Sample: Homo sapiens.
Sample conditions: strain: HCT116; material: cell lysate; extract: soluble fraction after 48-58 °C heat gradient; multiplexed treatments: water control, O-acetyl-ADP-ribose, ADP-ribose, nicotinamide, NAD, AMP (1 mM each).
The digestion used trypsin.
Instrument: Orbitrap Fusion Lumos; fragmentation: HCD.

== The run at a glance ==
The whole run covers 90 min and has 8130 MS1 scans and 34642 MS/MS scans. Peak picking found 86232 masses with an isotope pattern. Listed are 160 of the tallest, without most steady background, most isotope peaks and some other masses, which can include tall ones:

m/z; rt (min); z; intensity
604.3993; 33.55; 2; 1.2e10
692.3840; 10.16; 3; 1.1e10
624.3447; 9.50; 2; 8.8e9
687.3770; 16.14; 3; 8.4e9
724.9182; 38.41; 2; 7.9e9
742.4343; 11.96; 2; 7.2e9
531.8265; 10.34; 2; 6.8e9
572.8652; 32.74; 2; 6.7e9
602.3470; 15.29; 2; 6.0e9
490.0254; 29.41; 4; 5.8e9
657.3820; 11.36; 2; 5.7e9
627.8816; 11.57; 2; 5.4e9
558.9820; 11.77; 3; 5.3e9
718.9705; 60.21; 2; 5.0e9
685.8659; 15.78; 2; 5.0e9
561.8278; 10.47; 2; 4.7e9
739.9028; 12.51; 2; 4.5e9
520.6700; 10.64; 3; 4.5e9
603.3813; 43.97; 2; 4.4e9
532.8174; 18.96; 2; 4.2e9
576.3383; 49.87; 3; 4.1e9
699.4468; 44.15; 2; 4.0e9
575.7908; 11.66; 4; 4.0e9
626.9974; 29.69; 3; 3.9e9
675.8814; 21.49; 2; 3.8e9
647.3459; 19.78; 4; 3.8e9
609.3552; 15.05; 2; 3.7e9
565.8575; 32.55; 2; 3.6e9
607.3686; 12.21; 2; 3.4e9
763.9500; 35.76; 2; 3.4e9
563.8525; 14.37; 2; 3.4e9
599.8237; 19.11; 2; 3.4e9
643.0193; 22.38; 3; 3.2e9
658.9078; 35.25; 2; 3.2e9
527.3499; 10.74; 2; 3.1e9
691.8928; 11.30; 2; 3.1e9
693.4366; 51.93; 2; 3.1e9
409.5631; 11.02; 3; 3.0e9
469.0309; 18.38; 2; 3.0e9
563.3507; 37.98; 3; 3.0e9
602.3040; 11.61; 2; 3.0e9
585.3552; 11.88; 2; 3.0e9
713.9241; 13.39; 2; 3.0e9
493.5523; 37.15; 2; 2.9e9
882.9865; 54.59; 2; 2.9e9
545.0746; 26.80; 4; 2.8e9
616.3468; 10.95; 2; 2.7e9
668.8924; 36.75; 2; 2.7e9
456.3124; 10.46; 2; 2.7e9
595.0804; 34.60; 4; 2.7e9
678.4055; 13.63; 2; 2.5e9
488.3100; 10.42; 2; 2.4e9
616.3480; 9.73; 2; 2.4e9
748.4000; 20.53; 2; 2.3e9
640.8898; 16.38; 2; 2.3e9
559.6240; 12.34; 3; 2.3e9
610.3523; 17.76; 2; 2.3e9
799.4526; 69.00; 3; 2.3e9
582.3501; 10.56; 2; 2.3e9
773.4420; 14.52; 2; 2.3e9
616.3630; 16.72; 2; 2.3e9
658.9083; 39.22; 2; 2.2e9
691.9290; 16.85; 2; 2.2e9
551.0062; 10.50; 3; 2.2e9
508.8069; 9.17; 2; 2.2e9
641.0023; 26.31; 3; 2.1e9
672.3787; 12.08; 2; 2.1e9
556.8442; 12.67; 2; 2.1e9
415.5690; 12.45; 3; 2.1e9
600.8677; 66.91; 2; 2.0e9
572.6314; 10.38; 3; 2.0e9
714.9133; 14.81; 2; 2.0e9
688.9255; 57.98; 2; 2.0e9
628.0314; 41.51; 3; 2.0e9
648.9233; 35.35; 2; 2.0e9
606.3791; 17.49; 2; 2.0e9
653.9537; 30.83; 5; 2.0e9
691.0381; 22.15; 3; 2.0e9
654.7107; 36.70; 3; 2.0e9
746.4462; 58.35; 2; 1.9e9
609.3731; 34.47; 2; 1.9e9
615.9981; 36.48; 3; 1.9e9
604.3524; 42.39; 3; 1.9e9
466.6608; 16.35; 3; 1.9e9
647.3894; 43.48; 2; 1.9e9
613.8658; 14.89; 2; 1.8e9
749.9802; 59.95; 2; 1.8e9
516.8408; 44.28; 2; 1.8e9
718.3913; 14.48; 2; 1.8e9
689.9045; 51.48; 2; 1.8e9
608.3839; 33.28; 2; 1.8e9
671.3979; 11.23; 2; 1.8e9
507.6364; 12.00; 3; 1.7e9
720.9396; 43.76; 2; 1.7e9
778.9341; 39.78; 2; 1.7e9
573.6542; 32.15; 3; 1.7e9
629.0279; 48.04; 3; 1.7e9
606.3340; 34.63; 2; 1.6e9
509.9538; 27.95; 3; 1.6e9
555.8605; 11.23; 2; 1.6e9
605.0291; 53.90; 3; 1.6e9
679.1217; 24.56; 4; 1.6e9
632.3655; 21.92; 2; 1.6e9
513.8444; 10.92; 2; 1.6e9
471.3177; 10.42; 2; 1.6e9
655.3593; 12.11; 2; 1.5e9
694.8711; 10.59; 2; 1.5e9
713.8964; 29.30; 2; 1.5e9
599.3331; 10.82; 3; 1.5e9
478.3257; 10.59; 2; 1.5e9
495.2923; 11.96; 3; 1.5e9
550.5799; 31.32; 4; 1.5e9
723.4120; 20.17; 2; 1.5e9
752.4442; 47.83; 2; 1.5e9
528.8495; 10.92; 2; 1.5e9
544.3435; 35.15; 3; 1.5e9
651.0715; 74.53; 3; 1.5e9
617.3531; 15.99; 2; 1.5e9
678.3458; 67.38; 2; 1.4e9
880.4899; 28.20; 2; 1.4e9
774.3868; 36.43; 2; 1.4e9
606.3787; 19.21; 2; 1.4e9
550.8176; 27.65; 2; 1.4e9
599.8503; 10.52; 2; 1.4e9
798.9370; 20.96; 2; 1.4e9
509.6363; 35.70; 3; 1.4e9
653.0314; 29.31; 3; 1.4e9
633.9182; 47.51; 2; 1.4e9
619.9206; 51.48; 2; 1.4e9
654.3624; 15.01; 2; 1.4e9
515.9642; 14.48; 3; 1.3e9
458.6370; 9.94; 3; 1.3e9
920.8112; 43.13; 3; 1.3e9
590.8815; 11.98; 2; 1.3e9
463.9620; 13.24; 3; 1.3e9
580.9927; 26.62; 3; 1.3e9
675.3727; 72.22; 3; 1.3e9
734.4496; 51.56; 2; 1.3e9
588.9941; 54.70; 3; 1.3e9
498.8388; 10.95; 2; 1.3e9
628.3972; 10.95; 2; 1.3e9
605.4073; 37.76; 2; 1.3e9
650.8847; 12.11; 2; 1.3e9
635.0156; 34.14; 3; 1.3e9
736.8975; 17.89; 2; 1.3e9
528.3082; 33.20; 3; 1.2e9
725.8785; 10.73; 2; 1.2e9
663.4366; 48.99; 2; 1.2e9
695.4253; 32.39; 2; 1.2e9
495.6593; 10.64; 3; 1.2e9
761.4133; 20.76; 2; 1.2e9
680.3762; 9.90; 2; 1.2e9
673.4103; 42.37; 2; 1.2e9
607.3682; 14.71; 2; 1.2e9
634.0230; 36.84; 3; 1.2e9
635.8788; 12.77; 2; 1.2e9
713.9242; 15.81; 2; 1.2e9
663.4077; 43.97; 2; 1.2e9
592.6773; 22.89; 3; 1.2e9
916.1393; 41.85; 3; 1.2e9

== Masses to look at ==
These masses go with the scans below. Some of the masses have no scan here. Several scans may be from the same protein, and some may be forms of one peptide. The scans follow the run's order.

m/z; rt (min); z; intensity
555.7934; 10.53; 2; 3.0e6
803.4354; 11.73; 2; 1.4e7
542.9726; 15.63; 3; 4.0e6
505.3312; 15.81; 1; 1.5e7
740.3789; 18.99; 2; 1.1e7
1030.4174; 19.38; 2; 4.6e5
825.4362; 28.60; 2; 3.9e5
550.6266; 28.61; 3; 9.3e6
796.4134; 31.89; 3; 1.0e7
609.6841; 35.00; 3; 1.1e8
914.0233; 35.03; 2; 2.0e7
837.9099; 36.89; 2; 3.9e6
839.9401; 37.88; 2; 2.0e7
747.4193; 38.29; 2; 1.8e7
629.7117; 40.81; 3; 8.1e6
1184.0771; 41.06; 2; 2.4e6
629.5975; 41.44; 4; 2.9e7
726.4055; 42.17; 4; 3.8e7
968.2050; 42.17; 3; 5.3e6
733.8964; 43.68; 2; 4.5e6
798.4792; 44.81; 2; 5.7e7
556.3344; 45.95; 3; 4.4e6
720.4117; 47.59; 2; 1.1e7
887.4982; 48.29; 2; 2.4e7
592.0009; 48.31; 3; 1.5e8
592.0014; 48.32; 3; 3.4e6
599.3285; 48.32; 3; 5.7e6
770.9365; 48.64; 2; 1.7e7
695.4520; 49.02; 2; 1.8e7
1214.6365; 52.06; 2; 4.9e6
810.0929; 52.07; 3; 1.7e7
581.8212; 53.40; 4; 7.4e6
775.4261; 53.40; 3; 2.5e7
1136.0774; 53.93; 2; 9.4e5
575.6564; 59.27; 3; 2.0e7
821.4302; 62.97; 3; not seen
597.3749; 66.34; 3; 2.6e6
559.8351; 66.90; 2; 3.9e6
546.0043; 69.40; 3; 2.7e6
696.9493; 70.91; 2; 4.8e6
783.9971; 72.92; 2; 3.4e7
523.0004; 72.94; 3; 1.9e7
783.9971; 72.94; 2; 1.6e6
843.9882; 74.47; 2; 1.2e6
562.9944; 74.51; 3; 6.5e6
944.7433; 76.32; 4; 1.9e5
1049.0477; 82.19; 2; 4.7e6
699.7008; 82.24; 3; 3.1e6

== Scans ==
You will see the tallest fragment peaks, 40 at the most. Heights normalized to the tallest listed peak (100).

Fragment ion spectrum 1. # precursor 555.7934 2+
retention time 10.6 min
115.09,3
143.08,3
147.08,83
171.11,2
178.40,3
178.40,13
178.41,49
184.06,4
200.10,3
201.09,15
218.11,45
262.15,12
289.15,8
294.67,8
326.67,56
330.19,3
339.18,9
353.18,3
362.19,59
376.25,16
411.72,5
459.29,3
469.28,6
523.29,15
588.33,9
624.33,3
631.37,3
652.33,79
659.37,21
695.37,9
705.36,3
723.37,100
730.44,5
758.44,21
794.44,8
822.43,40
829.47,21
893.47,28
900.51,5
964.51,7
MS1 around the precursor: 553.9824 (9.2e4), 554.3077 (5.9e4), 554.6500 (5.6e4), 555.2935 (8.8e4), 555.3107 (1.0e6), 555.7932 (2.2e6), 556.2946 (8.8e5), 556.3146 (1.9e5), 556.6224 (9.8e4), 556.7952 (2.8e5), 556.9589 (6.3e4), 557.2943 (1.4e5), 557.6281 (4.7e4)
Best hit: (tmtpro)-AM(ox)EAVAAQ
Certainty: firm, 99%
Source protein: Phosphoglycerate mutase 1 (PGAM1, P18669) (or a close relative)
What each peak is: 147.08 y1, 218.11 y2, 289.15 y3, 376.25 b1, 523.29 b2, 652.33 b3, 723.37 b4, 822.43 b5, 893.47 b6, 964.51 b7, 200.10 y2-H2O, 201.09 y2-NH3, 459.29 b2-CH4SO, 588.33 b3-CH4SO, 659.37 b4-CH4SO, 705.36 b4-H2O, 758.44 b5-CH4SO, 829.47 b6-CH4SO, 900.51 b7-CH4SO, 624.33 a3, 695.37 a4, 794.44 a5, 115.09 int. AA-CO, 143.08 int. AA, 171.11 int. AV

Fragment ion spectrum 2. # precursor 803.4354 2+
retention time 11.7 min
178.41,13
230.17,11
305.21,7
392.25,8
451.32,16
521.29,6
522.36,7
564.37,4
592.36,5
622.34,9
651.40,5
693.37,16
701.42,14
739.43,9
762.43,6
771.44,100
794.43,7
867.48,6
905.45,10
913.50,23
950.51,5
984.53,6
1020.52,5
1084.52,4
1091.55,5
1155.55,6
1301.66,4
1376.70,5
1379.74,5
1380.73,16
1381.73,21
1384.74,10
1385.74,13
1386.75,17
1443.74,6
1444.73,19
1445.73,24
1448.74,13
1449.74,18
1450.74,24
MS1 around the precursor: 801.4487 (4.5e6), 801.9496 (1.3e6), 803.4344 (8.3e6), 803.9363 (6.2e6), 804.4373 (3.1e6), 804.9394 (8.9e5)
Best hit: (tmtpro)-SETAPDSYK(tmtpro)
Certainty: firm, 99%
Source protein: Ensconsin (MAP7, Q14244)
What each peak is: 451.32 y1, 701.42 y3, 913.50 y5, 984.53 y6, 392.25 b1, 521.29 b2, 622.34 b3, 693.37 b4, 905.45 b6, 1155.55 b8, 794.43 precursor-H2O^2, 305.21 tag ion

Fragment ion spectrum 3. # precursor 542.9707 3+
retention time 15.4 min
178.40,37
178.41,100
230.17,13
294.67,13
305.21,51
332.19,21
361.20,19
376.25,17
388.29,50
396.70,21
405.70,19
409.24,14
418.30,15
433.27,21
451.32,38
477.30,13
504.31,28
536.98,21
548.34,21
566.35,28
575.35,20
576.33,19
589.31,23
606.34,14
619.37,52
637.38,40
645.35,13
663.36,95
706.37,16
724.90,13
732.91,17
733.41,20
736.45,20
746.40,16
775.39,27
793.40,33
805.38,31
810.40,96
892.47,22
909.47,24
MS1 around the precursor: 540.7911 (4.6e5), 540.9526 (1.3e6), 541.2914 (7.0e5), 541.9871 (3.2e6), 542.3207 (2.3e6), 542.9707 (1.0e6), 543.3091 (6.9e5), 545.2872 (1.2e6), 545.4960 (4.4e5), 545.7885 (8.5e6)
Best hit: unknown

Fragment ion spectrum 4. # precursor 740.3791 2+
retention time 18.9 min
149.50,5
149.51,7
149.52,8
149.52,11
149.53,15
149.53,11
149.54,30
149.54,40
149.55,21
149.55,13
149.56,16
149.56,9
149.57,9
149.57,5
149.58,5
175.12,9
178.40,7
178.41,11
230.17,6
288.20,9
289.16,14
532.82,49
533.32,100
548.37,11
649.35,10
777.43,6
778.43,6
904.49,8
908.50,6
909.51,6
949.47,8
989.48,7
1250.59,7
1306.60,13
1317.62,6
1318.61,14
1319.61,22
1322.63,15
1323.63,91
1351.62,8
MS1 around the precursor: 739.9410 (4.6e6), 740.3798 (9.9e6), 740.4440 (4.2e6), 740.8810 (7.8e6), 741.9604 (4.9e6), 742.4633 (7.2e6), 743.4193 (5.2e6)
Best hit: (tmtpro)-GESAWNLENR
Certainty: good, 85%
Source protein: Phosphoglycerate mutase 1 (PGAM1, P18669)
What each peak is: 175.12 y1, 289.16 y2, 989.48 y8, 649.35 b4, 949.47 b6

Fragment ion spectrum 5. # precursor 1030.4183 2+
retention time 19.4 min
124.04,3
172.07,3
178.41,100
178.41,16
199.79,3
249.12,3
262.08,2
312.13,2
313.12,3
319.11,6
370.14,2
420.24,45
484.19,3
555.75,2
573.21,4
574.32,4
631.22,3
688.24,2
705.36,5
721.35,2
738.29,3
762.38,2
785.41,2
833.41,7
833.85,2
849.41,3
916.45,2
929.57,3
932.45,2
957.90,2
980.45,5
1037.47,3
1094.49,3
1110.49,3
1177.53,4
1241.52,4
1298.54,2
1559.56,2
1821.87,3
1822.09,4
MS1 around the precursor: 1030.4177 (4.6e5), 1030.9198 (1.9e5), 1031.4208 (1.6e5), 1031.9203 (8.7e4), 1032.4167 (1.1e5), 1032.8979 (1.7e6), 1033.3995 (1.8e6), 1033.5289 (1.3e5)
Best hit: no peptide assigned

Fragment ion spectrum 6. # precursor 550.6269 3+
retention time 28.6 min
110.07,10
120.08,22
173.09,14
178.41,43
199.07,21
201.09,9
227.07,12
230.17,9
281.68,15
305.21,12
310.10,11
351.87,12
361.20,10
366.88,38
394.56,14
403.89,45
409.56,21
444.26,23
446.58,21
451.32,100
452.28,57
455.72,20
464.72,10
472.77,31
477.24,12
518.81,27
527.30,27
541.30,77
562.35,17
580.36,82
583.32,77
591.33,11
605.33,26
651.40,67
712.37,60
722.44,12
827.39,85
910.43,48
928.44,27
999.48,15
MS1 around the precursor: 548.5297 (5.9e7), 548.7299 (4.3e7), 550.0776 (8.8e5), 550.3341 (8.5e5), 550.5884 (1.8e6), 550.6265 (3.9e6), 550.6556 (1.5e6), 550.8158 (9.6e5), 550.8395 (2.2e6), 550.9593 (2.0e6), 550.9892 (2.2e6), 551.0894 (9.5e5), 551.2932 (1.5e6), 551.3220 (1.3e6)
Best hit: (tmtpro)-FMEDTAAEK(tmtpro)
Certainty: firm, 99%
Source protein: Aminoacylase-1 (ACY1, Q03154)
What each peak is: 451.32 y1, 580.36 y2, 651.40 y3, 722.44 y4, 452.28 b1, 583.32 b2, 712.37 b3, 827.39 b4, 928.44 b5, 999.48 b6, 562.35 y2-H2O, 281.68 y2-H2O^2, 910.43 b5-H2O, 173.09 int. TA, 201.09 int. AE, 120.08 immonium F, 305.21 tag ion

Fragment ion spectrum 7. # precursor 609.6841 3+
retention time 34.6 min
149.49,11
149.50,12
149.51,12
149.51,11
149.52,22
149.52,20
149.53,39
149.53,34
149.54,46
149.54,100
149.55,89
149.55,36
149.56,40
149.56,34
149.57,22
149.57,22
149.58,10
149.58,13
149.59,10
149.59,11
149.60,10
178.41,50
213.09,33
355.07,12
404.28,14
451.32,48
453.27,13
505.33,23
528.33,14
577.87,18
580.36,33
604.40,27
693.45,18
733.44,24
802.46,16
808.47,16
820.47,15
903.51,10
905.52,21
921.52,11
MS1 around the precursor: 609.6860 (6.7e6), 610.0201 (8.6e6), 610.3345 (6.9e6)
Best hit: (tmtpro)-VTVESTPDLEK(tmtpro) with an M+1 precursor
Certainty: firm, 99%
Source protein: Ensconsin (MAP7, Q14244)
What each peak is: 451.32 y1, 580.36 y2, 693.45 y3, 808.47 y4, 905.52 y5, 453.27 y5^2, 404.28 b1, 505.33 b2, 604.40 b3, 733.44 b4, 820.47 b5, 921.52 b6, 802.46 b5-H2O, 903.51 b6-H2O

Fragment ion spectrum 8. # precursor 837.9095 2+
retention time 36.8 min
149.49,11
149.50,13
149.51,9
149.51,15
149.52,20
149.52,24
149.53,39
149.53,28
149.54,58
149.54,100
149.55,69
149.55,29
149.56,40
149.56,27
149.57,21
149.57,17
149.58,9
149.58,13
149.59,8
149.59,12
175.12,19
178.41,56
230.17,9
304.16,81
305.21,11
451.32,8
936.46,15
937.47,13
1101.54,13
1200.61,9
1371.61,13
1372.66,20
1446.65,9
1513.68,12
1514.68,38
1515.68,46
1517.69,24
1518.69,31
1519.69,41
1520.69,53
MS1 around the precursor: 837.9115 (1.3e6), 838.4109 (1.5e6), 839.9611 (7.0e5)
Best hit: (tmtpro)-PFC(cam)EVYVGDER
Certainty: tentative, 60%
Source protein: Cyclin-G-associated kinase (GAK, O14976), if the peptide is right
What each peak is: 175.12 y1, 304.16 y2, 937.47 b5, 305.21 tag ion

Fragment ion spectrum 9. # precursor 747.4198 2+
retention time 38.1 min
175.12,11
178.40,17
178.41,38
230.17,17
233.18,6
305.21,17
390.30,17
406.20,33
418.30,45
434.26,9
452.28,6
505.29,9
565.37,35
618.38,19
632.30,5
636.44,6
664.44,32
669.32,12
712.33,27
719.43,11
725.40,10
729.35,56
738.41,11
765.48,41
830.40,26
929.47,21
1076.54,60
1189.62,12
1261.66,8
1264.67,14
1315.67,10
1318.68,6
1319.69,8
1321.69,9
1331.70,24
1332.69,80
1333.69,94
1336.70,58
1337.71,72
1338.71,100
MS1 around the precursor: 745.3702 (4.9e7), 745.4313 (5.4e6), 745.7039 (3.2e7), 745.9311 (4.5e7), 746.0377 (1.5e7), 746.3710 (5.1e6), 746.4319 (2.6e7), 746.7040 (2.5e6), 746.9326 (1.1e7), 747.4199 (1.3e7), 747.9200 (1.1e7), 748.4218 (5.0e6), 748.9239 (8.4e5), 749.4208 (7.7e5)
Best hit: (tmtpro)-LFVTPPEGSSR
Certainty: firm, 99%
Source protein: Ensconsin (MAP7, Q14244)
What each peak is: 175.12 y1, 406.20 y4, 632.30 y6, 729.35 y7, 830.40 y8, 929.47 y9, 1076.54 y10, 418.30 b1, 565.37 b2, 664.44 b3, 765.48 b4, 712.33 y7-NH3, 390.30 a1, 636.44 a3, 738.41 precursor-H2O^2, 305.21 tag ion

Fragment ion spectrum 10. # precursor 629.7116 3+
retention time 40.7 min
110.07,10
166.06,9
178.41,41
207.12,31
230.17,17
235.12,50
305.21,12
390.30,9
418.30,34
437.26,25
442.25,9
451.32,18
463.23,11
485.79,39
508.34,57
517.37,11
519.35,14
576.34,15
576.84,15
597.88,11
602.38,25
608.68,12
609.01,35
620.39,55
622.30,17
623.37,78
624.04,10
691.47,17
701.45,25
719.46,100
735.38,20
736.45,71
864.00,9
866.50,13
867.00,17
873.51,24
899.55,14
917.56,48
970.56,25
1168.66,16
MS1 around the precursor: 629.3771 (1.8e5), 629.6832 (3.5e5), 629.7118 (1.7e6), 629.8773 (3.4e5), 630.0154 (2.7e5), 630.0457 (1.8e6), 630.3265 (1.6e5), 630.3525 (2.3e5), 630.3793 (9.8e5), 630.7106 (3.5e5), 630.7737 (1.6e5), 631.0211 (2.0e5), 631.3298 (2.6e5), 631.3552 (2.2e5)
Best hit: (tmtpro)-ITTVPTPHLDGK(tmtpro)
Certainty: firm, 99%
Source protein: Peptidyl-prolyl cis-trans isomerase D (PPID, Q08752)
What each peak is: 451.32 y1, 508.34 y2, 623.37 y3, 736.45 y4, 873.51 y5, 437.26 y5^2, 970.56 y6, 485.79 y6^2, 1168.66 y8, 418.30 b1, 519.35 b2, 620.39 b3, 719.46 b4, 917.56 b6, 576.34 b8^2, 602.38 b3-H2O, 701.45 b4-H2O, 899.55 b6-H2O, 390.30 a1, 691.47 a4, 624.04 precursor-NH3^3, 207.12 int. PH-CO, 235.12 int. PH, 463.23 int. PHLD, 110.07 immonium H, 305.21 tag ion, 576.84 b8^2 13C

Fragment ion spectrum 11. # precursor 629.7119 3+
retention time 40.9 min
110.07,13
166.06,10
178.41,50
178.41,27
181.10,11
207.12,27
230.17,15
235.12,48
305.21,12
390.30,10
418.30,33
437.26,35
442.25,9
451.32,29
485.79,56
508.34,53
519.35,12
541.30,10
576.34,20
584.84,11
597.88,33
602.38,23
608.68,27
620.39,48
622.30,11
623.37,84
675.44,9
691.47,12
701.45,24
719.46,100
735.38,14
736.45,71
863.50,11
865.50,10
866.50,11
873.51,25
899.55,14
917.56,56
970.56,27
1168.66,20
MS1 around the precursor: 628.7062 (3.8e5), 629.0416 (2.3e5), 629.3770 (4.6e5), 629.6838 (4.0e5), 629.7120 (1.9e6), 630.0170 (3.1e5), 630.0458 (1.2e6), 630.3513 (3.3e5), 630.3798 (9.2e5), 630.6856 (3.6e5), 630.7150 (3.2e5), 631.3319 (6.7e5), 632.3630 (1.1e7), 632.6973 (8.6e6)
The same precursor as scan 10 and at about the same time. Recurring here: that scan's y2, y3, y4, y5, y5^2, y6, y6^2 and y8.
Best hit: (tmtpro)-ITTVPTPHLDGK(tmtpro)
Certainty: firm, 99%
Source protein: Peptidyl-prolyl cis-trans isomerase D (PPID, Q08752)
What each peak is: 451.32 y1, 508.34 y2, 623.37 y3, 736.45 y4, 873.51 y5, 437.26 y5^2, 970.56 y6, 485.79 y6^2, 1168.66 y8, 584.84 y8^2, 418.30 b1, 519.35 b2, 620.39 b3, 719.46 b4, 917.56 b6, 576.34 b8^2, 602.38 b3-H2O, 701.45 b4-H2O, 899.55 b6-H2O, 390.30 a1, 691.47 a4, 207.12 int. PH-CO, 235.12 int. PH, 110.07 immonium H, 305.21 tag ion

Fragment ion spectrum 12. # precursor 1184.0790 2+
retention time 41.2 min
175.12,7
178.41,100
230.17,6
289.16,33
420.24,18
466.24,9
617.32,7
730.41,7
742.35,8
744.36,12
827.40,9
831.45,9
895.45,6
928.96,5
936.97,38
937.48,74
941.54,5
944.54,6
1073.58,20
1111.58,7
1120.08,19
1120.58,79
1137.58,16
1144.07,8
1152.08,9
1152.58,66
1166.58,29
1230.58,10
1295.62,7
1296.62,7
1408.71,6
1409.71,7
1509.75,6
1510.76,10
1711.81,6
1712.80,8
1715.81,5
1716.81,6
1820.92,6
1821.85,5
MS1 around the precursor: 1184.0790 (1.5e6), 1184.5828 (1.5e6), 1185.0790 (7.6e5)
Best hit: (tmtpro)-DM(ox)NLTLEPEIM(ox)PAATDNR
Certainty: good, 90%
Source protein: Aminoacylase-1 (ACY1, Q03154)
What each peak is: 175.12 y1, 289.16 y2, 744.36 y7, 1230.58 y11, 420.24 b1, 895.45 b5, 1137.58 b7, 827.40 y8-CH4SO, 1166.58 y11-CH4SO, 1295.62 y12-CH4SO, 1408.71 y13-CH4SO, 1509.75 y14-CH4SO, 617.32 b3-CH4SO, 730.41 b4-CH4SO, 831.45 b5-CH4SO, 944.54 b6-CH4SO, 1073.58 b7-CH4SO, 1152.08 precursor-CH4SO^2, 1296.62 y12-CH4SO 13C, 1409.71 y13-CH4SO 13C, 1510.76 y14-CH4SO 13C

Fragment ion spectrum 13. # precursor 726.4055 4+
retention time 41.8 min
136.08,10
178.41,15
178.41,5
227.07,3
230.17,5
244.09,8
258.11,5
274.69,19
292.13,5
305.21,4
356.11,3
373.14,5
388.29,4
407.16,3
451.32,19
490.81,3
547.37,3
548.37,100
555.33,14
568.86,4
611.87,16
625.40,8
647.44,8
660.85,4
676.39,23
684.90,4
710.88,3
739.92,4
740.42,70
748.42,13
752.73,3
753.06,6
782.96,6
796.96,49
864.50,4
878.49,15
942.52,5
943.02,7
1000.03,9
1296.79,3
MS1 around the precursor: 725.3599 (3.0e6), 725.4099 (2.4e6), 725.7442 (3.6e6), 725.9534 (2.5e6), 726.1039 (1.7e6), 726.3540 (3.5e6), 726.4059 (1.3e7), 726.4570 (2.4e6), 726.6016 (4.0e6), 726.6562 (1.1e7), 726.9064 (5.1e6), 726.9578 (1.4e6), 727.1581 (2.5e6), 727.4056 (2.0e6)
Best hit: (tmtpro)-K(tmtpro)NEELEQLYQDQEVPK(tmtpro)
Certainty: firm, 99%
Source protein: Pyridoxine-5'-phosphate oxidase (PNPO, Q9NVS9)
What each peak is: 451.32 y1, 548.37 y2, 274.69 y2^2, 647.44 y3, 490.81 b3^2, 555.33 b4^2, 611.87 b5^2, 676.39 b6^2, 740.42 b7^2, 796.96 b8^2, 878.49 b9^2, 942.52 b10^2, 1000.03 b11^2, 244.09 int. NE, 258.11 int. EQ, 292.13 int. YQ, 373.14 int. NEE, 407.16 int. YQD, 136.08 immonium Y, 305.21 tag ion, 943.02 b10^2 13C

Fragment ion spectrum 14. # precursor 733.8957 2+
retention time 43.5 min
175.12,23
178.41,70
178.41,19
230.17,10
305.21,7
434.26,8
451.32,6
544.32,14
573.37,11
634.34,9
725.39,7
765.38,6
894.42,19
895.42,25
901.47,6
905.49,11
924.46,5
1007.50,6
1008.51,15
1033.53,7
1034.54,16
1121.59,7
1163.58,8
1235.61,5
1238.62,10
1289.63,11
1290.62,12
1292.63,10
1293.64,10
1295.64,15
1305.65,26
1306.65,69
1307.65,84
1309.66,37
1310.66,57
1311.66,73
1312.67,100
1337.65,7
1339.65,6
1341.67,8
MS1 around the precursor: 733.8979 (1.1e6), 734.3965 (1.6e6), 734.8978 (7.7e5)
Best hit: (tmtpro)-EEAMEILTAR
Certainty: good, 90%
Source protein: SPATS2-like protein (SPATS2L, Q9NUQ6)
What each peak is: 175.12 y1, 573.37 y5, 1033.53 y9, 434.26 b1, 634.34 b3, 765.38 b4, 894.42 b5, 1007.50 b6, 305.21 tag ion

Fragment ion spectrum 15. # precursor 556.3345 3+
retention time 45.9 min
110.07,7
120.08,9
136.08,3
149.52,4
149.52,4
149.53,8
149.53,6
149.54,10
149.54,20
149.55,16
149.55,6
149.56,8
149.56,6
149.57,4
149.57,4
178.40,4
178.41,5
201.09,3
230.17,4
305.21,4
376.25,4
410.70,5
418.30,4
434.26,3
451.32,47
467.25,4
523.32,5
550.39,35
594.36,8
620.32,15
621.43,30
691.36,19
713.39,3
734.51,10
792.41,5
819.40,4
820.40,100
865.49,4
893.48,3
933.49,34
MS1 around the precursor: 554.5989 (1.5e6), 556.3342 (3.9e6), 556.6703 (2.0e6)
Best hit: (tmtpro)-EADAEILAVK(tmtpro)
Certainty: firm, 99%
Source protein: 52 kDa repressor of the inhibitor of the protein kinase (THAP12, O43422)
What each peak is: 451.32 y1, 550.39 y2, 621.43 y3, 734.51 y4, 434.26 b1, 620.32 b3, 691.36 b4, 820.40 b5, 933.49 b6, 792.41 a5, 201.09 int. AE, 305.21 tag ion

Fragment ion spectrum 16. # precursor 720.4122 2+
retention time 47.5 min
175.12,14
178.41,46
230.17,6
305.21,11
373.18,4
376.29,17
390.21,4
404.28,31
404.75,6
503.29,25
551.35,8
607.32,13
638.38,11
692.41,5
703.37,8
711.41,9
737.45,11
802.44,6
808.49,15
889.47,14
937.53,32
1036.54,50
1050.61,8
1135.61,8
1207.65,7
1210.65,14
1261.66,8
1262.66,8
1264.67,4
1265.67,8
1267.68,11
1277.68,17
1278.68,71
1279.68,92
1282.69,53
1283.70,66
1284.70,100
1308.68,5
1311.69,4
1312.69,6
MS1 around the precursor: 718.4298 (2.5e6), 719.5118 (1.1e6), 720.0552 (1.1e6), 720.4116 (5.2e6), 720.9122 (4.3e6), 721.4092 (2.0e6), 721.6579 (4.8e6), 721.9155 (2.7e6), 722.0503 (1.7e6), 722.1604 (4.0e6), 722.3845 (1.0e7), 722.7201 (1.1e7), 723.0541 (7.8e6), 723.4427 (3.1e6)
Best hit: (tmtpro)-VFSVAELQSR
Certainty: firm, 99%
Source protein: Trafficking protein particle complex subunit 5 (TRAPPC5, Q8IUR0)
What each peak is: 175.12 y1, 390.21 y3, 503.29 y4, 703.37 y6, 802.44 y7, 889.47 y8, 1036.54 y9, 404.28 b1, 551.35 b2, 638.38 b3, 737.45 b4, 808.49 b5, 937.53 b6, 1050.61 b7, 373.18 y3-NH3, 376.29 a1, 711.41 precursor-H2O^2, 305.21 tag ion

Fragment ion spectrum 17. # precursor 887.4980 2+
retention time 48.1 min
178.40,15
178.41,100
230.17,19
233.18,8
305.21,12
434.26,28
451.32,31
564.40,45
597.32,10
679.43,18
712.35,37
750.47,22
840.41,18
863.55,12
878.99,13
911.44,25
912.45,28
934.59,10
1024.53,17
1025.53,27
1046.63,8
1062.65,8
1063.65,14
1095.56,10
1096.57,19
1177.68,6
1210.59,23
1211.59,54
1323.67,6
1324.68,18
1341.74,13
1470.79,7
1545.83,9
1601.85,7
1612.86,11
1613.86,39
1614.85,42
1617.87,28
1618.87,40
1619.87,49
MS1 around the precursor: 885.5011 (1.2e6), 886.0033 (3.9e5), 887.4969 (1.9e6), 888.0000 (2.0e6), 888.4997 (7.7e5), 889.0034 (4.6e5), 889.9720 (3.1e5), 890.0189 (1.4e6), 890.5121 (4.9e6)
Best hit: (tmtpro)-EYDQALADLK(tmtpro)
Certainty: firm, 99%
Source protein: Peptidyl-prolyl cis-trans isomerase D (PPID, Q08752)
What each peak is: 451.32 y1, 564.40 y2, 679.43 y3, 750.47 y4, 863.55 y5, 934.59 y6, 1062.65 y7, 1177.68 y8, 434.26 b1, 597.32 b2, 712.35 b3, 840.41 b4, 911.44 b5, 1024.53 b6, 1095.56 b7, 1210.59 b8, 1323.67 b9, 305.21 tag ion, 912.45 b5 13C

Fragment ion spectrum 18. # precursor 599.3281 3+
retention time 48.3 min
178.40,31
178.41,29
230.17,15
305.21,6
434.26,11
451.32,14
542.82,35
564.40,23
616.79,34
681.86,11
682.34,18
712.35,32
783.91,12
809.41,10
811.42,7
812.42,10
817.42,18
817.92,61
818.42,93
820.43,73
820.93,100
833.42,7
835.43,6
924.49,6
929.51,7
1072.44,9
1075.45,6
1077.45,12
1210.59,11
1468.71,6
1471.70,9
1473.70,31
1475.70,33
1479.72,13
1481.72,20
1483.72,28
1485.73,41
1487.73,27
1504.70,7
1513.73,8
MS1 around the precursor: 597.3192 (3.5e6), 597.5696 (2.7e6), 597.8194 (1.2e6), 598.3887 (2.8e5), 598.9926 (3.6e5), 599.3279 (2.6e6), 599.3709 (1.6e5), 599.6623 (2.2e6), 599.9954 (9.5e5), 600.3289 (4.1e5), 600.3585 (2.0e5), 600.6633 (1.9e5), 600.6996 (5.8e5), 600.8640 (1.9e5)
Best hit: (tmtpro)-EYDQALADLK(tmtpro) with a sodium ion in place of a proton (+21.982 Da) (unlocalised)
Certainty: speculative, 35%
Source protein: Peptidyl-prolyl cis-trans isomerase D (PPID, Q08752), if the peptide is right
What each peak is: 451.32 y1, 564.40 y2, 542.82 y7^2, 681.86 y9^2, 434.26 b1, 712.35 b3, 305.21 tag ion

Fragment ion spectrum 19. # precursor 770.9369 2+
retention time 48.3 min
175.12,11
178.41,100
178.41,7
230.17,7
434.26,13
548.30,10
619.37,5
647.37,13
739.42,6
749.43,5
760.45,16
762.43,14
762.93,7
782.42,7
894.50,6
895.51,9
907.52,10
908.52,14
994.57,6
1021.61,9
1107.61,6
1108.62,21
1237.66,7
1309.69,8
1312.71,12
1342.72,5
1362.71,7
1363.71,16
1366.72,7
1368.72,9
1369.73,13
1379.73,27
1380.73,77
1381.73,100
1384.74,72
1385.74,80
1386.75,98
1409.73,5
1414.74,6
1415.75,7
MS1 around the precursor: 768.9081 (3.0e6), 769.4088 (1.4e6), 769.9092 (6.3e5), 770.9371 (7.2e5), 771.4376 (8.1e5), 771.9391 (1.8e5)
Best hit: (tmtpro)-ENVLFLTSGTR
Certainty: good, 90%
Source protein: Ensconsin (MAP7, Q14244)
What each peak is: 175.12 y1, 894.50 y8, 1107.61 y10, 434.26 b1, 548.30 b2, 647.37 b3, 760.45 b4, 907.52 b5, 619.37 a3

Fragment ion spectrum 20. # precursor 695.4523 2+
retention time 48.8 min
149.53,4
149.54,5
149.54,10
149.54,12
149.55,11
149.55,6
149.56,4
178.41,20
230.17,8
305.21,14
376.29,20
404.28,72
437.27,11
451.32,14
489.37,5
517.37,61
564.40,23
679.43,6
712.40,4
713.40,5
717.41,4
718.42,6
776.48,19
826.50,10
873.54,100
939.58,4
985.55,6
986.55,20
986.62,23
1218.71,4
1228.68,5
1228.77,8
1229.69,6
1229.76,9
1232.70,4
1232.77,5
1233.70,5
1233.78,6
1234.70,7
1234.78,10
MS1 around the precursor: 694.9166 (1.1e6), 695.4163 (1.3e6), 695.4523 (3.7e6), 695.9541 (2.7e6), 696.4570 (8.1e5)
Best hit: (tmtpro)-VLPPDLK(tmtpro)
Certainty: firm, 99%
Source protein: Succinate dehydrogenase assembly factor 3, mitochondrial (SDHAF3, Q9NRP4)
What each peak is: 451.32 y1, 564.40 y2, 679.43 y3, 776.48 y4, 873.54 y5, 437.27 y5^2, 986.62 y6, 404.28 b1, 517.37 b2, 826.50 b5, 939.58 b6, 376.29 a1, 489.37 a2, 305.21 tag ion

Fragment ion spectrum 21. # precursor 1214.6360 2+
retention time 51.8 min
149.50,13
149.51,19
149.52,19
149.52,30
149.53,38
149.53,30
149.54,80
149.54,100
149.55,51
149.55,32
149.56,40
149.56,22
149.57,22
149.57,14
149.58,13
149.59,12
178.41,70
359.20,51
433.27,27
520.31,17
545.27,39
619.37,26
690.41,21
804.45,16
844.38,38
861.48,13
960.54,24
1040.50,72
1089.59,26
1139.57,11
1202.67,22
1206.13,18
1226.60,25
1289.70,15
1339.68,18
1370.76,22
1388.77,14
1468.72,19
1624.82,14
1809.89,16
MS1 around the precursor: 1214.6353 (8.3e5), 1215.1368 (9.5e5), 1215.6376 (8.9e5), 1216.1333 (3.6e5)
Best hit: (tmtpro)-QSVANGVEISVPVPSDADSPR
Certainty: firm, 99%
Source protein: AP-1 complex subunit mu-2 (AP1M2, Q9Y6Q5)
What each peak is: 359.20 y3, 545.27 y5, 844.38 y8, 1040.50 y10, 1139.57 y11, 1226.60 y12, 1339.68 y13, 1468.72 y14, 1624.82 y16, 1809.89 y18, 433.27 b1, 520.31 b2, 619.37 b3, 690.41 b4, 804.45 b5, 861.48 b6, 960.54 b7, 1089.59 b8, 1202.67 b9, 1289.70 b10, 1388.77 b11, 1370.76 b11-H2O, 1206.13 precursor-NH3^2

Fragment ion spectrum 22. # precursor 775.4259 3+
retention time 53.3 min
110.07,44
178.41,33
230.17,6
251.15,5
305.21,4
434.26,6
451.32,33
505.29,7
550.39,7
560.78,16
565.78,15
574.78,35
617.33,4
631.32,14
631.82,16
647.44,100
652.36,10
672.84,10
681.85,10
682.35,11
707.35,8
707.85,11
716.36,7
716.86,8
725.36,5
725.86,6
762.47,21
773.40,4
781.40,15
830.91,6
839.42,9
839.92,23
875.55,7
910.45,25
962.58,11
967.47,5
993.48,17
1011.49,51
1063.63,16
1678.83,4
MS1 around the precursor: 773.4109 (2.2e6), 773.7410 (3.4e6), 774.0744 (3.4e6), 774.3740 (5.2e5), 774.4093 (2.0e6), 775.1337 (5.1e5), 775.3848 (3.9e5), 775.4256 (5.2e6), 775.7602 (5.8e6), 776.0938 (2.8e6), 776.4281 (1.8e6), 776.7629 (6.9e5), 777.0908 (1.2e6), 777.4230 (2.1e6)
Best hit: (tmtpro)-EAFEETHLTSLDPVK(tmtpro)
Certainty: firm, 99%
Source protein: Pyridoxine-5'-phosphate oxidase (PNPO, Q9NVS9)
What each peak is: 451.32 y1, 550.39 y2, 647.44 y3, 762.47 y4, 875.55 y5, 962.58 y6, 1063.63 y7, 434.26 b1, 505.29 b2, 652.36 b3, 781.40 b4, 910.45 b5, 1011.49 b6, 574.78 b7^2, 631.32 b8^2, 681.85 b9^2, 725.36 b10^2, 839.42 b12^2, 993.48 b6-H2O, 565.78 b7-H2O^2, 672.84 b9-H2O^2, 716.36 b10-H2O^2, 251.15 int. HL, 110.07 immonium H, 305.21 tag ion, 631.82 b8^2 13C, 682.35 b9^2 13C, 716.86 b10-H2O^2 13C, 725.86 b10^2 13C

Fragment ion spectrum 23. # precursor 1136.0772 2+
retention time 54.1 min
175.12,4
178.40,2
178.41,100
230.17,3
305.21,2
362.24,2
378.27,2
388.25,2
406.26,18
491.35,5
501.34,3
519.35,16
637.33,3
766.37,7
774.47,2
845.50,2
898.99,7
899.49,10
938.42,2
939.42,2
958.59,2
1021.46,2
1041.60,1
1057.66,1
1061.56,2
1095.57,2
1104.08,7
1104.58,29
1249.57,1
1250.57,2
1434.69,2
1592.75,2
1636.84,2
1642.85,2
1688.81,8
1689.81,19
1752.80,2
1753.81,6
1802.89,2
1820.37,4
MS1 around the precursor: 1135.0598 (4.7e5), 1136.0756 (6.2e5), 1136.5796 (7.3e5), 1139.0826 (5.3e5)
Best hit: (tmtpro)-TIPGTALVEM(ox)GDEYAVER
Certainty: firm, 99%
Source protein: Heterogeneous nuclear ribonucleoprotein L-like (HNRNPLL, Q8WVV9)
What each peak is: 175.12 y1, 637.33 y5, 766.37 y6, 938.42 y8, 1752.80 y16, 406.26 b1, 519.35 b2, 774.47 b5, 845.50 b6, 958.59 b7, 1057.66 b8, 1021.46 y9-CH4SO, 1249.57 y11-CH4SO, 1688.81 y16-CH4SO, 501.34 b2-H2O, 378.27 a1, 491.35 a2, 1104.08 precursor-CH4SO^2, 305.21 tag ion, 939.42 y8 13C, 1250.57 y11-CH4SO 13C

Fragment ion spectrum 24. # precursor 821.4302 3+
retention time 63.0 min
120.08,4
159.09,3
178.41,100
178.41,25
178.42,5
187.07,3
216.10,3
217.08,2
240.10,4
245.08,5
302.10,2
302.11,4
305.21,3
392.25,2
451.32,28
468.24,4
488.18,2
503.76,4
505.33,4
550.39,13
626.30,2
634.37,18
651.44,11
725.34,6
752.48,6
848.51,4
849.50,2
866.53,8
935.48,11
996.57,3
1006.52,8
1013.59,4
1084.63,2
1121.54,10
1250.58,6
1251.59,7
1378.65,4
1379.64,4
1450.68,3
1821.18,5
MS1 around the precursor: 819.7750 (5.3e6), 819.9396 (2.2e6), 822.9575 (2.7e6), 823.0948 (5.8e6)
Best hit: (tmtpro)-SLEWDADEQAFNTTVK(tmtpro)
Certainty: firm, 99%
Source protein: eIF-2-alpha kinase GCN2 (EIF2AK4, Q9P2K8)
What each peak is: 451.32 y1, 550.39 y2, 651.44 y3, 752.48 y4, 866.53 y5, 1013.59 y6, 1084.63 y7, 392.25 b1, 505.33 b2, 634.37 b3, 935.48 b5, 1006.52 b6, 1121.54 b7, 1250.58 b8, 1378.65 b9, 848.51 y5-H2O, 849.50 y5-NH3, 996.57 y6-NH3, 187.07 int. DA, 216.10 int. NT, 217.08 int. DE-CO, 245.08 int. DE, 302.10 int. DAD, 302.11 int. WD, 488.18 int. WDAD, 120.08 immonium F, 159.09 immonium W, 305.21 tag ion, 1251.59 b8 13C, 1379.64 b9 13C

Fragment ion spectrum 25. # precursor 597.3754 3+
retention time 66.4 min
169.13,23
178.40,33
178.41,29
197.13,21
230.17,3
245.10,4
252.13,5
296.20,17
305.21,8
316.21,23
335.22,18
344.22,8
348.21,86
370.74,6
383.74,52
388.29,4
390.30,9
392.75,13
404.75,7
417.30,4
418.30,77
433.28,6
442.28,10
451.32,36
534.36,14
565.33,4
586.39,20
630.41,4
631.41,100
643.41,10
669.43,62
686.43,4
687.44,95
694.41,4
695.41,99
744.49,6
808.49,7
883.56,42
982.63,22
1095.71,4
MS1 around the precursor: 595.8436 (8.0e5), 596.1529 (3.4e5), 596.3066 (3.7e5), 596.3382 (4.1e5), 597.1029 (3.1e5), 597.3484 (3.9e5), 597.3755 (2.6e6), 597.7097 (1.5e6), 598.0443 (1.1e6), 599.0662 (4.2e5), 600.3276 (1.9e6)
Best hit: (tmtpro)-IPATPVVIPM(ox)K(tmtpro)
Certainty: firm, 99%
Source protein: Mediator of DNA damage checkpoint protein 1 (MDC1, Q14676)
What each peak is: 451.32 y1, 695.41 y3, 348.21 y3^2, 808.49 y4, 404.75 y4^2, 418.30 b1, 586.39 b3, 687.44 b4, 883.56 b6, 982.63 b7, 1095.71 b8, 534.36 y2-CH4SO, 631.41 y3-CH4SO, 316.21 y3-CH4SO^2, 744.49 y4-CH4SO, 669.43 b4-H2O, 390.30 a1, 169.13 int. PV-CO, 197.13 int. PV, 245.10 int. PM(ox), 296.20 int. PVV, 565.33 int. PATPVV, 305.21 tag ion

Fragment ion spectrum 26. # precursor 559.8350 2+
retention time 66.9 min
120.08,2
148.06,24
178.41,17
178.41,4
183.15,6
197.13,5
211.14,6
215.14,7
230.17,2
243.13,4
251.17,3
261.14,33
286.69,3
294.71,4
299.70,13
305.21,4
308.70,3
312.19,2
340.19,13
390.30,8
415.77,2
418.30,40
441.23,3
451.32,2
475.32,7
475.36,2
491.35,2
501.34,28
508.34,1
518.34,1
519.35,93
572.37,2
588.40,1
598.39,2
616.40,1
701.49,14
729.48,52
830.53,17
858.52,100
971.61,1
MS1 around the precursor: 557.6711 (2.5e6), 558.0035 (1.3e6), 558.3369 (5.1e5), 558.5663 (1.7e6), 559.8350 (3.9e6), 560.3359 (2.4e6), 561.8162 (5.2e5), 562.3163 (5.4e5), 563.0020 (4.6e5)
Best hit: (tmtpro)-ITPLEIE
Certainty: firm, 99%
Source protein: Proteasome subunit beta type-7 (PSMB7, Q99436)
What each peak is: 148.06 y1, 261.14 y2, 418.30 b1, 519.35 b2, 616.40 b3, 729.48 b4, 858.52 b5, 971.61 b6, 243.13 y2-H2O, 501.34 b2-H2O, 598.39 b3-H2O, 390.30 a1, 491.35 a2, 588.40 a3, 701.49 a4, 830.53 a5, 183.15 int. PL-CO, 211.14 int. PL, 312.19 int. TPL, 340.19 int. PLE, 441.23 int. TPLE, 305.21 tag ion

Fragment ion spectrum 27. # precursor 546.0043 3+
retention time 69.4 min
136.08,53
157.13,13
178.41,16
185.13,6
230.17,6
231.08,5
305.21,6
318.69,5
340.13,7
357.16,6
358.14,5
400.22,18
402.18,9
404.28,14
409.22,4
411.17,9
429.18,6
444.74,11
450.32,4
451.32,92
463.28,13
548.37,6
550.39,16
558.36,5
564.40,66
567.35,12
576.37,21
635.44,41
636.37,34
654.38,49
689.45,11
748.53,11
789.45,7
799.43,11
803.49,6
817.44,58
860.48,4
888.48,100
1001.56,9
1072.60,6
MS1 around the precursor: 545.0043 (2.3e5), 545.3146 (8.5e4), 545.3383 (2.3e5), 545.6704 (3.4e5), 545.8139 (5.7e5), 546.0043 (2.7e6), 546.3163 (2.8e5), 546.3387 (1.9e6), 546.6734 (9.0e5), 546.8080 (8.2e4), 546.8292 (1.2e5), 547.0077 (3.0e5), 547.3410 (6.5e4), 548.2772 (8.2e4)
Best hit: (tmtpro)-VYSYALALK(tmtpro)
Certainty: firm, 99%
Source protein: ADP-sugar pyrophosphatase (NUDT5, Q9UKK9)
What each peak is: 451.32 y1, 564.40 y2, 635.44 y3, 748.53 y4, 404.28 b1, 567.35 b2, 654.38 b3, 817.44 b4, 888.48 b5, 1001.56 b6, 1072.60 b7, 636.37 b3-H2O, 799.43 b4-H2O, 789.45 a4, 860.48 a5, 157.13 int. AL-CO, 185.13 int. AL, 136.08 immonium Y, 305.21 tag ion

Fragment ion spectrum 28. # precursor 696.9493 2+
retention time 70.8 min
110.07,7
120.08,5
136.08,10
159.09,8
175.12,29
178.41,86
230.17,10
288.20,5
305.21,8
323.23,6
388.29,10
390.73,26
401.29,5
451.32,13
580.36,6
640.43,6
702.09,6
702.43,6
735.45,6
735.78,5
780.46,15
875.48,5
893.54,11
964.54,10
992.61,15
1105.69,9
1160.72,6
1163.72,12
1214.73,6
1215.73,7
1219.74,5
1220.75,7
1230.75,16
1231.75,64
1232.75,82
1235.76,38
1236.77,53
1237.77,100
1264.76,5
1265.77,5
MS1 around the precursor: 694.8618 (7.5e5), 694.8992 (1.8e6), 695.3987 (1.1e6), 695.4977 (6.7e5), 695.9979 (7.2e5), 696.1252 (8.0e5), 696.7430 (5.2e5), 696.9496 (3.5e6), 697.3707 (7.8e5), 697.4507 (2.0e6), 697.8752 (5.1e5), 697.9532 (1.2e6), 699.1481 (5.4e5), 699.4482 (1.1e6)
Best hit: (ac)-AAYK(tmtpro)LVLIR
Certainty: firm, 99%
Source protein: Phosphoglycerate mutase 1 (PGAM1, P18669) (or a close relative)
What each peak is: 175.12 y1, 288.20 y2, 401.29 y3, 640.43 y8^2, 780.46 b4, 390.73 b4^2, 893.54 b5, 992.61 b6, 1105.69 b7, 136.08 immonium Y, 305.21 tag ion

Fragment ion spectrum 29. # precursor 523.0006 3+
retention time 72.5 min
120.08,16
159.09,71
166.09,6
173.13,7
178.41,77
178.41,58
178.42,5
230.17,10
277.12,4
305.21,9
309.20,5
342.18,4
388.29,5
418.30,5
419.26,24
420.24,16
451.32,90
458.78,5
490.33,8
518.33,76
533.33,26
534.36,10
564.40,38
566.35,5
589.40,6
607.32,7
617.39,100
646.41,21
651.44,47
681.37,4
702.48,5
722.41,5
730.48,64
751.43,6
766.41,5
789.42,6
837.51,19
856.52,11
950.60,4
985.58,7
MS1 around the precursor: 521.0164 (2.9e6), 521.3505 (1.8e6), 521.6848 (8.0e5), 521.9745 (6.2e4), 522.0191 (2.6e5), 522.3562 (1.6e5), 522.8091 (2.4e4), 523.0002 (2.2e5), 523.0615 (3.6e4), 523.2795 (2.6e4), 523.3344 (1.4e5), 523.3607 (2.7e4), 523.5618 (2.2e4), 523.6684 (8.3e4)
Best hit: (tmtpro)-NVVIWSIK(tmtpro)
Certainty: firm, 99%
Source protein: AP-1 complex subunit mu-2 (AP1M2, Q9Y6Q5)
What each peak is: 451.32 y1, 564.40 y2, 651.44 y3, 837.51 y4, 950.60 y5, 419.26 b1, 518.33 b2, 617.39 b3, 730.48 b4, 985.58 b6-H2O, 490.33 a2, 589.40 a3, 702.48 a4, 159.09 immonium W, 305.21 tag ion

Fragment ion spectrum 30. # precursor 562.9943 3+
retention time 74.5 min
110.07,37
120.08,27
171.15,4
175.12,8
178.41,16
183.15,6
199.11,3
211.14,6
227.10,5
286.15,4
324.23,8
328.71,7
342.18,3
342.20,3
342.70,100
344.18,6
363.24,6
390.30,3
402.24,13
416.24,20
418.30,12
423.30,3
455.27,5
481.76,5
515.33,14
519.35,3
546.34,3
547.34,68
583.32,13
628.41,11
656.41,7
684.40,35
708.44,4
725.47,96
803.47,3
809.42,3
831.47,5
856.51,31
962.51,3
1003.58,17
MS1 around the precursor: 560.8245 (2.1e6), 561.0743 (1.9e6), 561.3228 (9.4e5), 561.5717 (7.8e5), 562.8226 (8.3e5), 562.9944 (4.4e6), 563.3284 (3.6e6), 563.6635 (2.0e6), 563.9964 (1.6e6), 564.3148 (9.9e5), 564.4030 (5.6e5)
Best hit: (tmtpro)-IEHFMPLLVQR
Certainty: firm, 99%
Source protein: AP-1 complex subunit mu-2 (AP1M2, Q9Y6Q5)
What each peak is: 175.12 y1, 402.24 y3, 515.33 y4, 628.41 y5, 725.47 y6, 363.24 y6^2, 856.51 y7, 1003.58 y8, 418.30 b1, 547.34 b2, 684.40 b3, 342.70 b3^2, 831.47 b4, 416.24 b4^2, 962.51 b5, 481.76 b5^2, 286.15 y2-NH3, 708.44 y6-NH3, 390.30 a1, 519.35 a2, 656.41 a3, 803.47 a4, 183.15 int. PL-CO, 211.14 int. PL, 324.23 int. PLL, 342.18 int. MPL, 423.30 int. PLLV, 455.27 int. MPLL, 110.07 immonium H, 120.08 immonium F

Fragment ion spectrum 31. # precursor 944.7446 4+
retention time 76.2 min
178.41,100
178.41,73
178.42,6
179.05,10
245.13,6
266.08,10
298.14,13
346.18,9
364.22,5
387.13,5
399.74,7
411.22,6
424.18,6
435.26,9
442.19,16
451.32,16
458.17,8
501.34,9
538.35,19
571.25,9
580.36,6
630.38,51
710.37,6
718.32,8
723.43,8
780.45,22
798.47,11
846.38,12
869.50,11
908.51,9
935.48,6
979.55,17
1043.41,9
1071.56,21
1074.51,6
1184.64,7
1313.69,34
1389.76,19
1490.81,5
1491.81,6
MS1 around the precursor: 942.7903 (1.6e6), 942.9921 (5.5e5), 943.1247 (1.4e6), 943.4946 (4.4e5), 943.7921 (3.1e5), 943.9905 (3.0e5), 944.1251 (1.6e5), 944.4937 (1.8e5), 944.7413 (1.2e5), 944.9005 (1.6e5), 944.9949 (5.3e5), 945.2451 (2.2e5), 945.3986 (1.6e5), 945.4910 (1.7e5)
Best hit: (tmtpro)-PVEPAASDLEPFTPTDQSVTPEAIAQGGQSK(tmtpro)
Certainty: firm, 99%
Source protein: Mediator of DNA damage checkpoint protein 1 (MDC1, Q14676)
What each peak is: 451.32 y1, 538.35 y2, 723.43 y4, 780.45 y5, 908.51 y6, 979.55 y7, 1389.76 y11, 1490.81 y12, 501.34 b2, 630.38 b3, 798.47 b5, 869.50 b6, 1071.56 b8, 1184.64 b9, 1313.69 b10, 245.13 int. PF, 298.14 int. EPA, 346.18 int. PFT, 411.22 int. PEAI, 442.19 int. PTDQ, 1491.81 y12 13C

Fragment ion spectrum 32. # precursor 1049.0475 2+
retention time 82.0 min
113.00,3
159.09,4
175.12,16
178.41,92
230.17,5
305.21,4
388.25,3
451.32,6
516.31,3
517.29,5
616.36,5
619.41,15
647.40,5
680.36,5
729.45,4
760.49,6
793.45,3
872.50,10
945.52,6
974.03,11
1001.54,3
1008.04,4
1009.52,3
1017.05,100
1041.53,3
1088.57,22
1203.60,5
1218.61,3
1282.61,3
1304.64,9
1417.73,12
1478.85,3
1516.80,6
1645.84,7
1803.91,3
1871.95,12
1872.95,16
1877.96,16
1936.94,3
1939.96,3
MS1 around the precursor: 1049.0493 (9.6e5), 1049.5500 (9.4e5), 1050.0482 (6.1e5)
Best hit: (tmtpro)-M(ox)EVLTDSEGWILIDR
Certainty: firm, 99%
Source protein: BTB/POZ domain-containing adapter for CUL3-mediated RhoA degradation protein 3 (KCTD10, Q9H3F6)
What each peak is: 175.12 y1, 516.31 y4, 872.50 y7, 1001.54 y8, 1088.57 y9, 1203.60 y10, 1304.64 y11, 1417.73 y12, 1516.80 y13, 1645.84 y14, 680.36 b3, 793.45 b4, 1009.52 b6, 1282.61 b9, 517.29 b2-CH4SO, 616.36 b3-CH4SO, 729.45 b4-CH4SO, 945.52 b6-CH4SO, 1218.61 b9-CH4SO, 1017.05 precursor-CH4SO^2, 159.09 immonium W, 305.21 tag ion

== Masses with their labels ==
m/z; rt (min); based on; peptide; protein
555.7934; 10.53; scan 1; (tmtpro)-AM(ox)EAVAAQ; PGAM1 (or a close relative)
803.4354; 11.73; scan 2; (tmtpro)-SETAPDSYK(tmtpro); MAP7
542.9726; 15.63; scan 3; not assigned; -
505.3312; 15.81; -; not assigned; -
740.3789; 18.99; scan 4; (tmtpro)-GESAWNLENR; PGAM1
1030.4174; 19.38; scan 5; not assigned; -
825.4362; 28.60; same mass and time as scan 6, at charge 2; (tmtpro)-FMEDTAAEK(tmtpro); ACY1
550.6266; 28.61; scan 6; (tmtpro)-FMEDTAAEK(tmtpro); ACY1
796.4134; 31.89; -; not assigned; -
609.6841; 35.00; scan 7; (tmtpro)-VTVESTPDLEK(tmtpro) with an M+1 precursor; MAP7
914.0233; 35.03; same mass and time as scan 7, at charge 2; (tmtpro)-VTVESTPDLEK(tmtpro) with an M+1 precursor; MAP7
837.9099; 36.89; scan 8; (tmtpro)-PFC(cam)EVYVGDER (uncertain); GAK, if the peptide is right
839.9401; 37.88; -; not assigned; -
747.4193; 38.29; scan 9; (tmtpro)-LFVTPPEGSSR; MAP7
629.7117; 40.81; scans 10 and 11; (tmtpro)-ITTVPTPHLDGK(tmtpro); PPID
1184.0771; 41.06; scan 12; (tmtpro)-DM(ox)NLTLEPEIM(ox)PAATDNR; ACY1
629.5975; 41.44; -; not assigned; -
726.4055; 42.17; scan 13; (tmtpro)-K(tmtpro)NEELEQLYQDQEVPK(tmtpro); PNPO
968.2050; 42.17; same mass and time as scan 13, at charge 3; (tmtpro)-K(tmtpro)NEELEQLYQDQEVPK(tmtpro); PNPO
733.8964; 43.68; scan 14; (tmtpro)-EEAMEILTAR; SPATS2L
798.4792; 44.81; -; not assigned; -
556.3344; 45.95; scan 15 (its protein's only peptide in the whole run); (tmtpro)-EADAEILAVK(tmtpro); THAP12 (rests on one peptide)
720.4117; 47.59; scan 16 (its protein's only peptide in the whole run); (tmtpro)-VFSVAELQSR; TRAPPC5 (rests on one peptide)
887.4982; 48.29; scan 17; (tmtpro)-EYDQALADLK(tmtpro); PPID
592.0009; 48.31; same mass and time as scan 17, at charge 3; (tmtpro)-EYDQALADLK(tmtpro); PPID
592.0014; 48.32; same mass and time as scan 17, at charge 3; (tmtpro)-EYDQALADLK(tmtpro); PPID
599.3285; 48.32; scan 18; (tmtpro)-EYDQALADLK(tmtpro), carrying a sodium ion in place of a proton (+21.982 Da) at an undetermined site (only a guess); PPID, if the peptide is right
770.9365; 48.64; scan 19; (tmtpro)-ENVLFLTSGTR; MAP7
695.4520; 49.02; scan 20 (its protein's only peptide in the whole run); (tmtpro)-VLPPDLK(tmtpro); SDHAF3 (rests on one peptide)
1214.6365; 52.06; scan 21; (tmtpro)-QSVANGVEISVPVPSDADSPR; AP1M2
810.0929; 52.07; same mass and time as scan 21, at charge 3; (tmtpro)-QSVANGVEISVPVPSDADSPR; AP1M2
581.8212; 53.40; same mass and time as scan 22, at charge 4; (tmtpro)-EAFEETHLTSLDPVK(tmtpro); PNPO
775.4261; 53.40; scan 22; (tmtpro)-EAFEETHLTSLDPVK(tmtpro); PNPO
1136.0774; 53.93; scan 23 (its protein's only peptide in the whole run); (tmtpro)-TIPGTALVEM(ox)GDEYAVER; HNRNPLL (rests on one peptide)
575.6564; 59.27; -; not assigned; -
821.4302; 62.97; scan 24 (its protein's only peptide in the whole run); (tmtpro)-SLEWDADEQAFNTTVK(tmtpro); EIF2AK4 (rests on one peptide)
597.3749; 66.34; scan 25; (tmtpro)-IPATPVVIPM(ox)K(tmtpro); MDC1
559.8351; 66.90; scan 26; (tmtpro)-ITPLEIE; PSMB7
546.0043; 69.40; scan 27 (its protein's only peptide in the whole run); (tmtpro)-VYSYALALK(tmtpro); NUDT5 (rests on one peptide)
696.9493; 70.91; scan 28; (ac)-AAYK(tmtpro)LVLIR; PGAM1 (or a close relative)
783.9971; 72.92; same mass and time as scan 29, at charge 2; (tmtpro)-NVVIWSIK(tmtpro); AP1M2
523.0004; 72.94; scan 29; (tmtpro)-NVVIWSIK(tmtpro); AP1M2
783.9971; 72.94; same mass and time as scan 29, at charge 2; (tmtpro)-NVVIWSIK(tmtpro); AP1M2
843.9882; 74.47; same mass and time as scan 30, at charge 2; (tmtpro)-IEHFMPLLVQR; AP1M2
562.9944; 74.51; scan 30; (tmtpro)-IEHFMPLLVQR; AP1M2
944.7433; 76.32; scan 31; (tmtpro)-PVEPAASDLEPFTPTDQSVTPEAIAQGGQSK(tmtpro); MDC1
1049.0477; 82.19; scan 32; (tmtpro)-M(ox)EVLTDSEGWILIDR; KCTD10
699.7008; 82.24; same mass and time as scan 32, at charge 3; (tmtpro)-M(ox)EVLTDSEGWILIDR; KCTD10

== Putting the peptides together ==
- Scans 1, 4 and 28: 3 peptides of Phosphoglycerate mutase 1 (PGAM1, P18669). These scans cover residues 2-10, 12-21 and 242-249 of its 254 residues. 2 of the peptides could also come from a close relative.
- Scans 2, 7, 9 and 19: 4 peptides of Ensconsin (MAP7, Q14244). These scans cover residues 20-28, 274-284, 301-311 and 668-678 of its 749 residues.
- Scans 6 and 12: 2 peptides of Aminoacylase-1 (ACY1, Q03154). These scans cover residues 210-218 and 333-350 of its 408 residues.
- Scans 10, 11 and 17: 2 peptides of Peptidyl-prolyl cis-trans isomerase D (PPID, Q08752). These scans cover residues 134-145 and 322-331 of its 370 residues. Scan 18 may belong here too.
- Scans 13 and 22: 2 peptides of Pyridoxine-5'-phosphate oxidase (PNPO, Q9NVS9). These scans cover residues 46-60 and 187-202 of its 261 residues.
- Scans 21, 29 and 30: 3 peptides of AP-1 complex subunit mu-2 (AP1M2, Q9Y6Q5). These scans cover residues 30-40, 304-324 and 339-346 of its 423 residues.
- Scans 25 and 31: 2 peptides of Mediator of DNA damage checkpoint protein 1 (MDC1, Q14676). These scans cover residues 338-348 and 1652-1682 of its 2089 residues.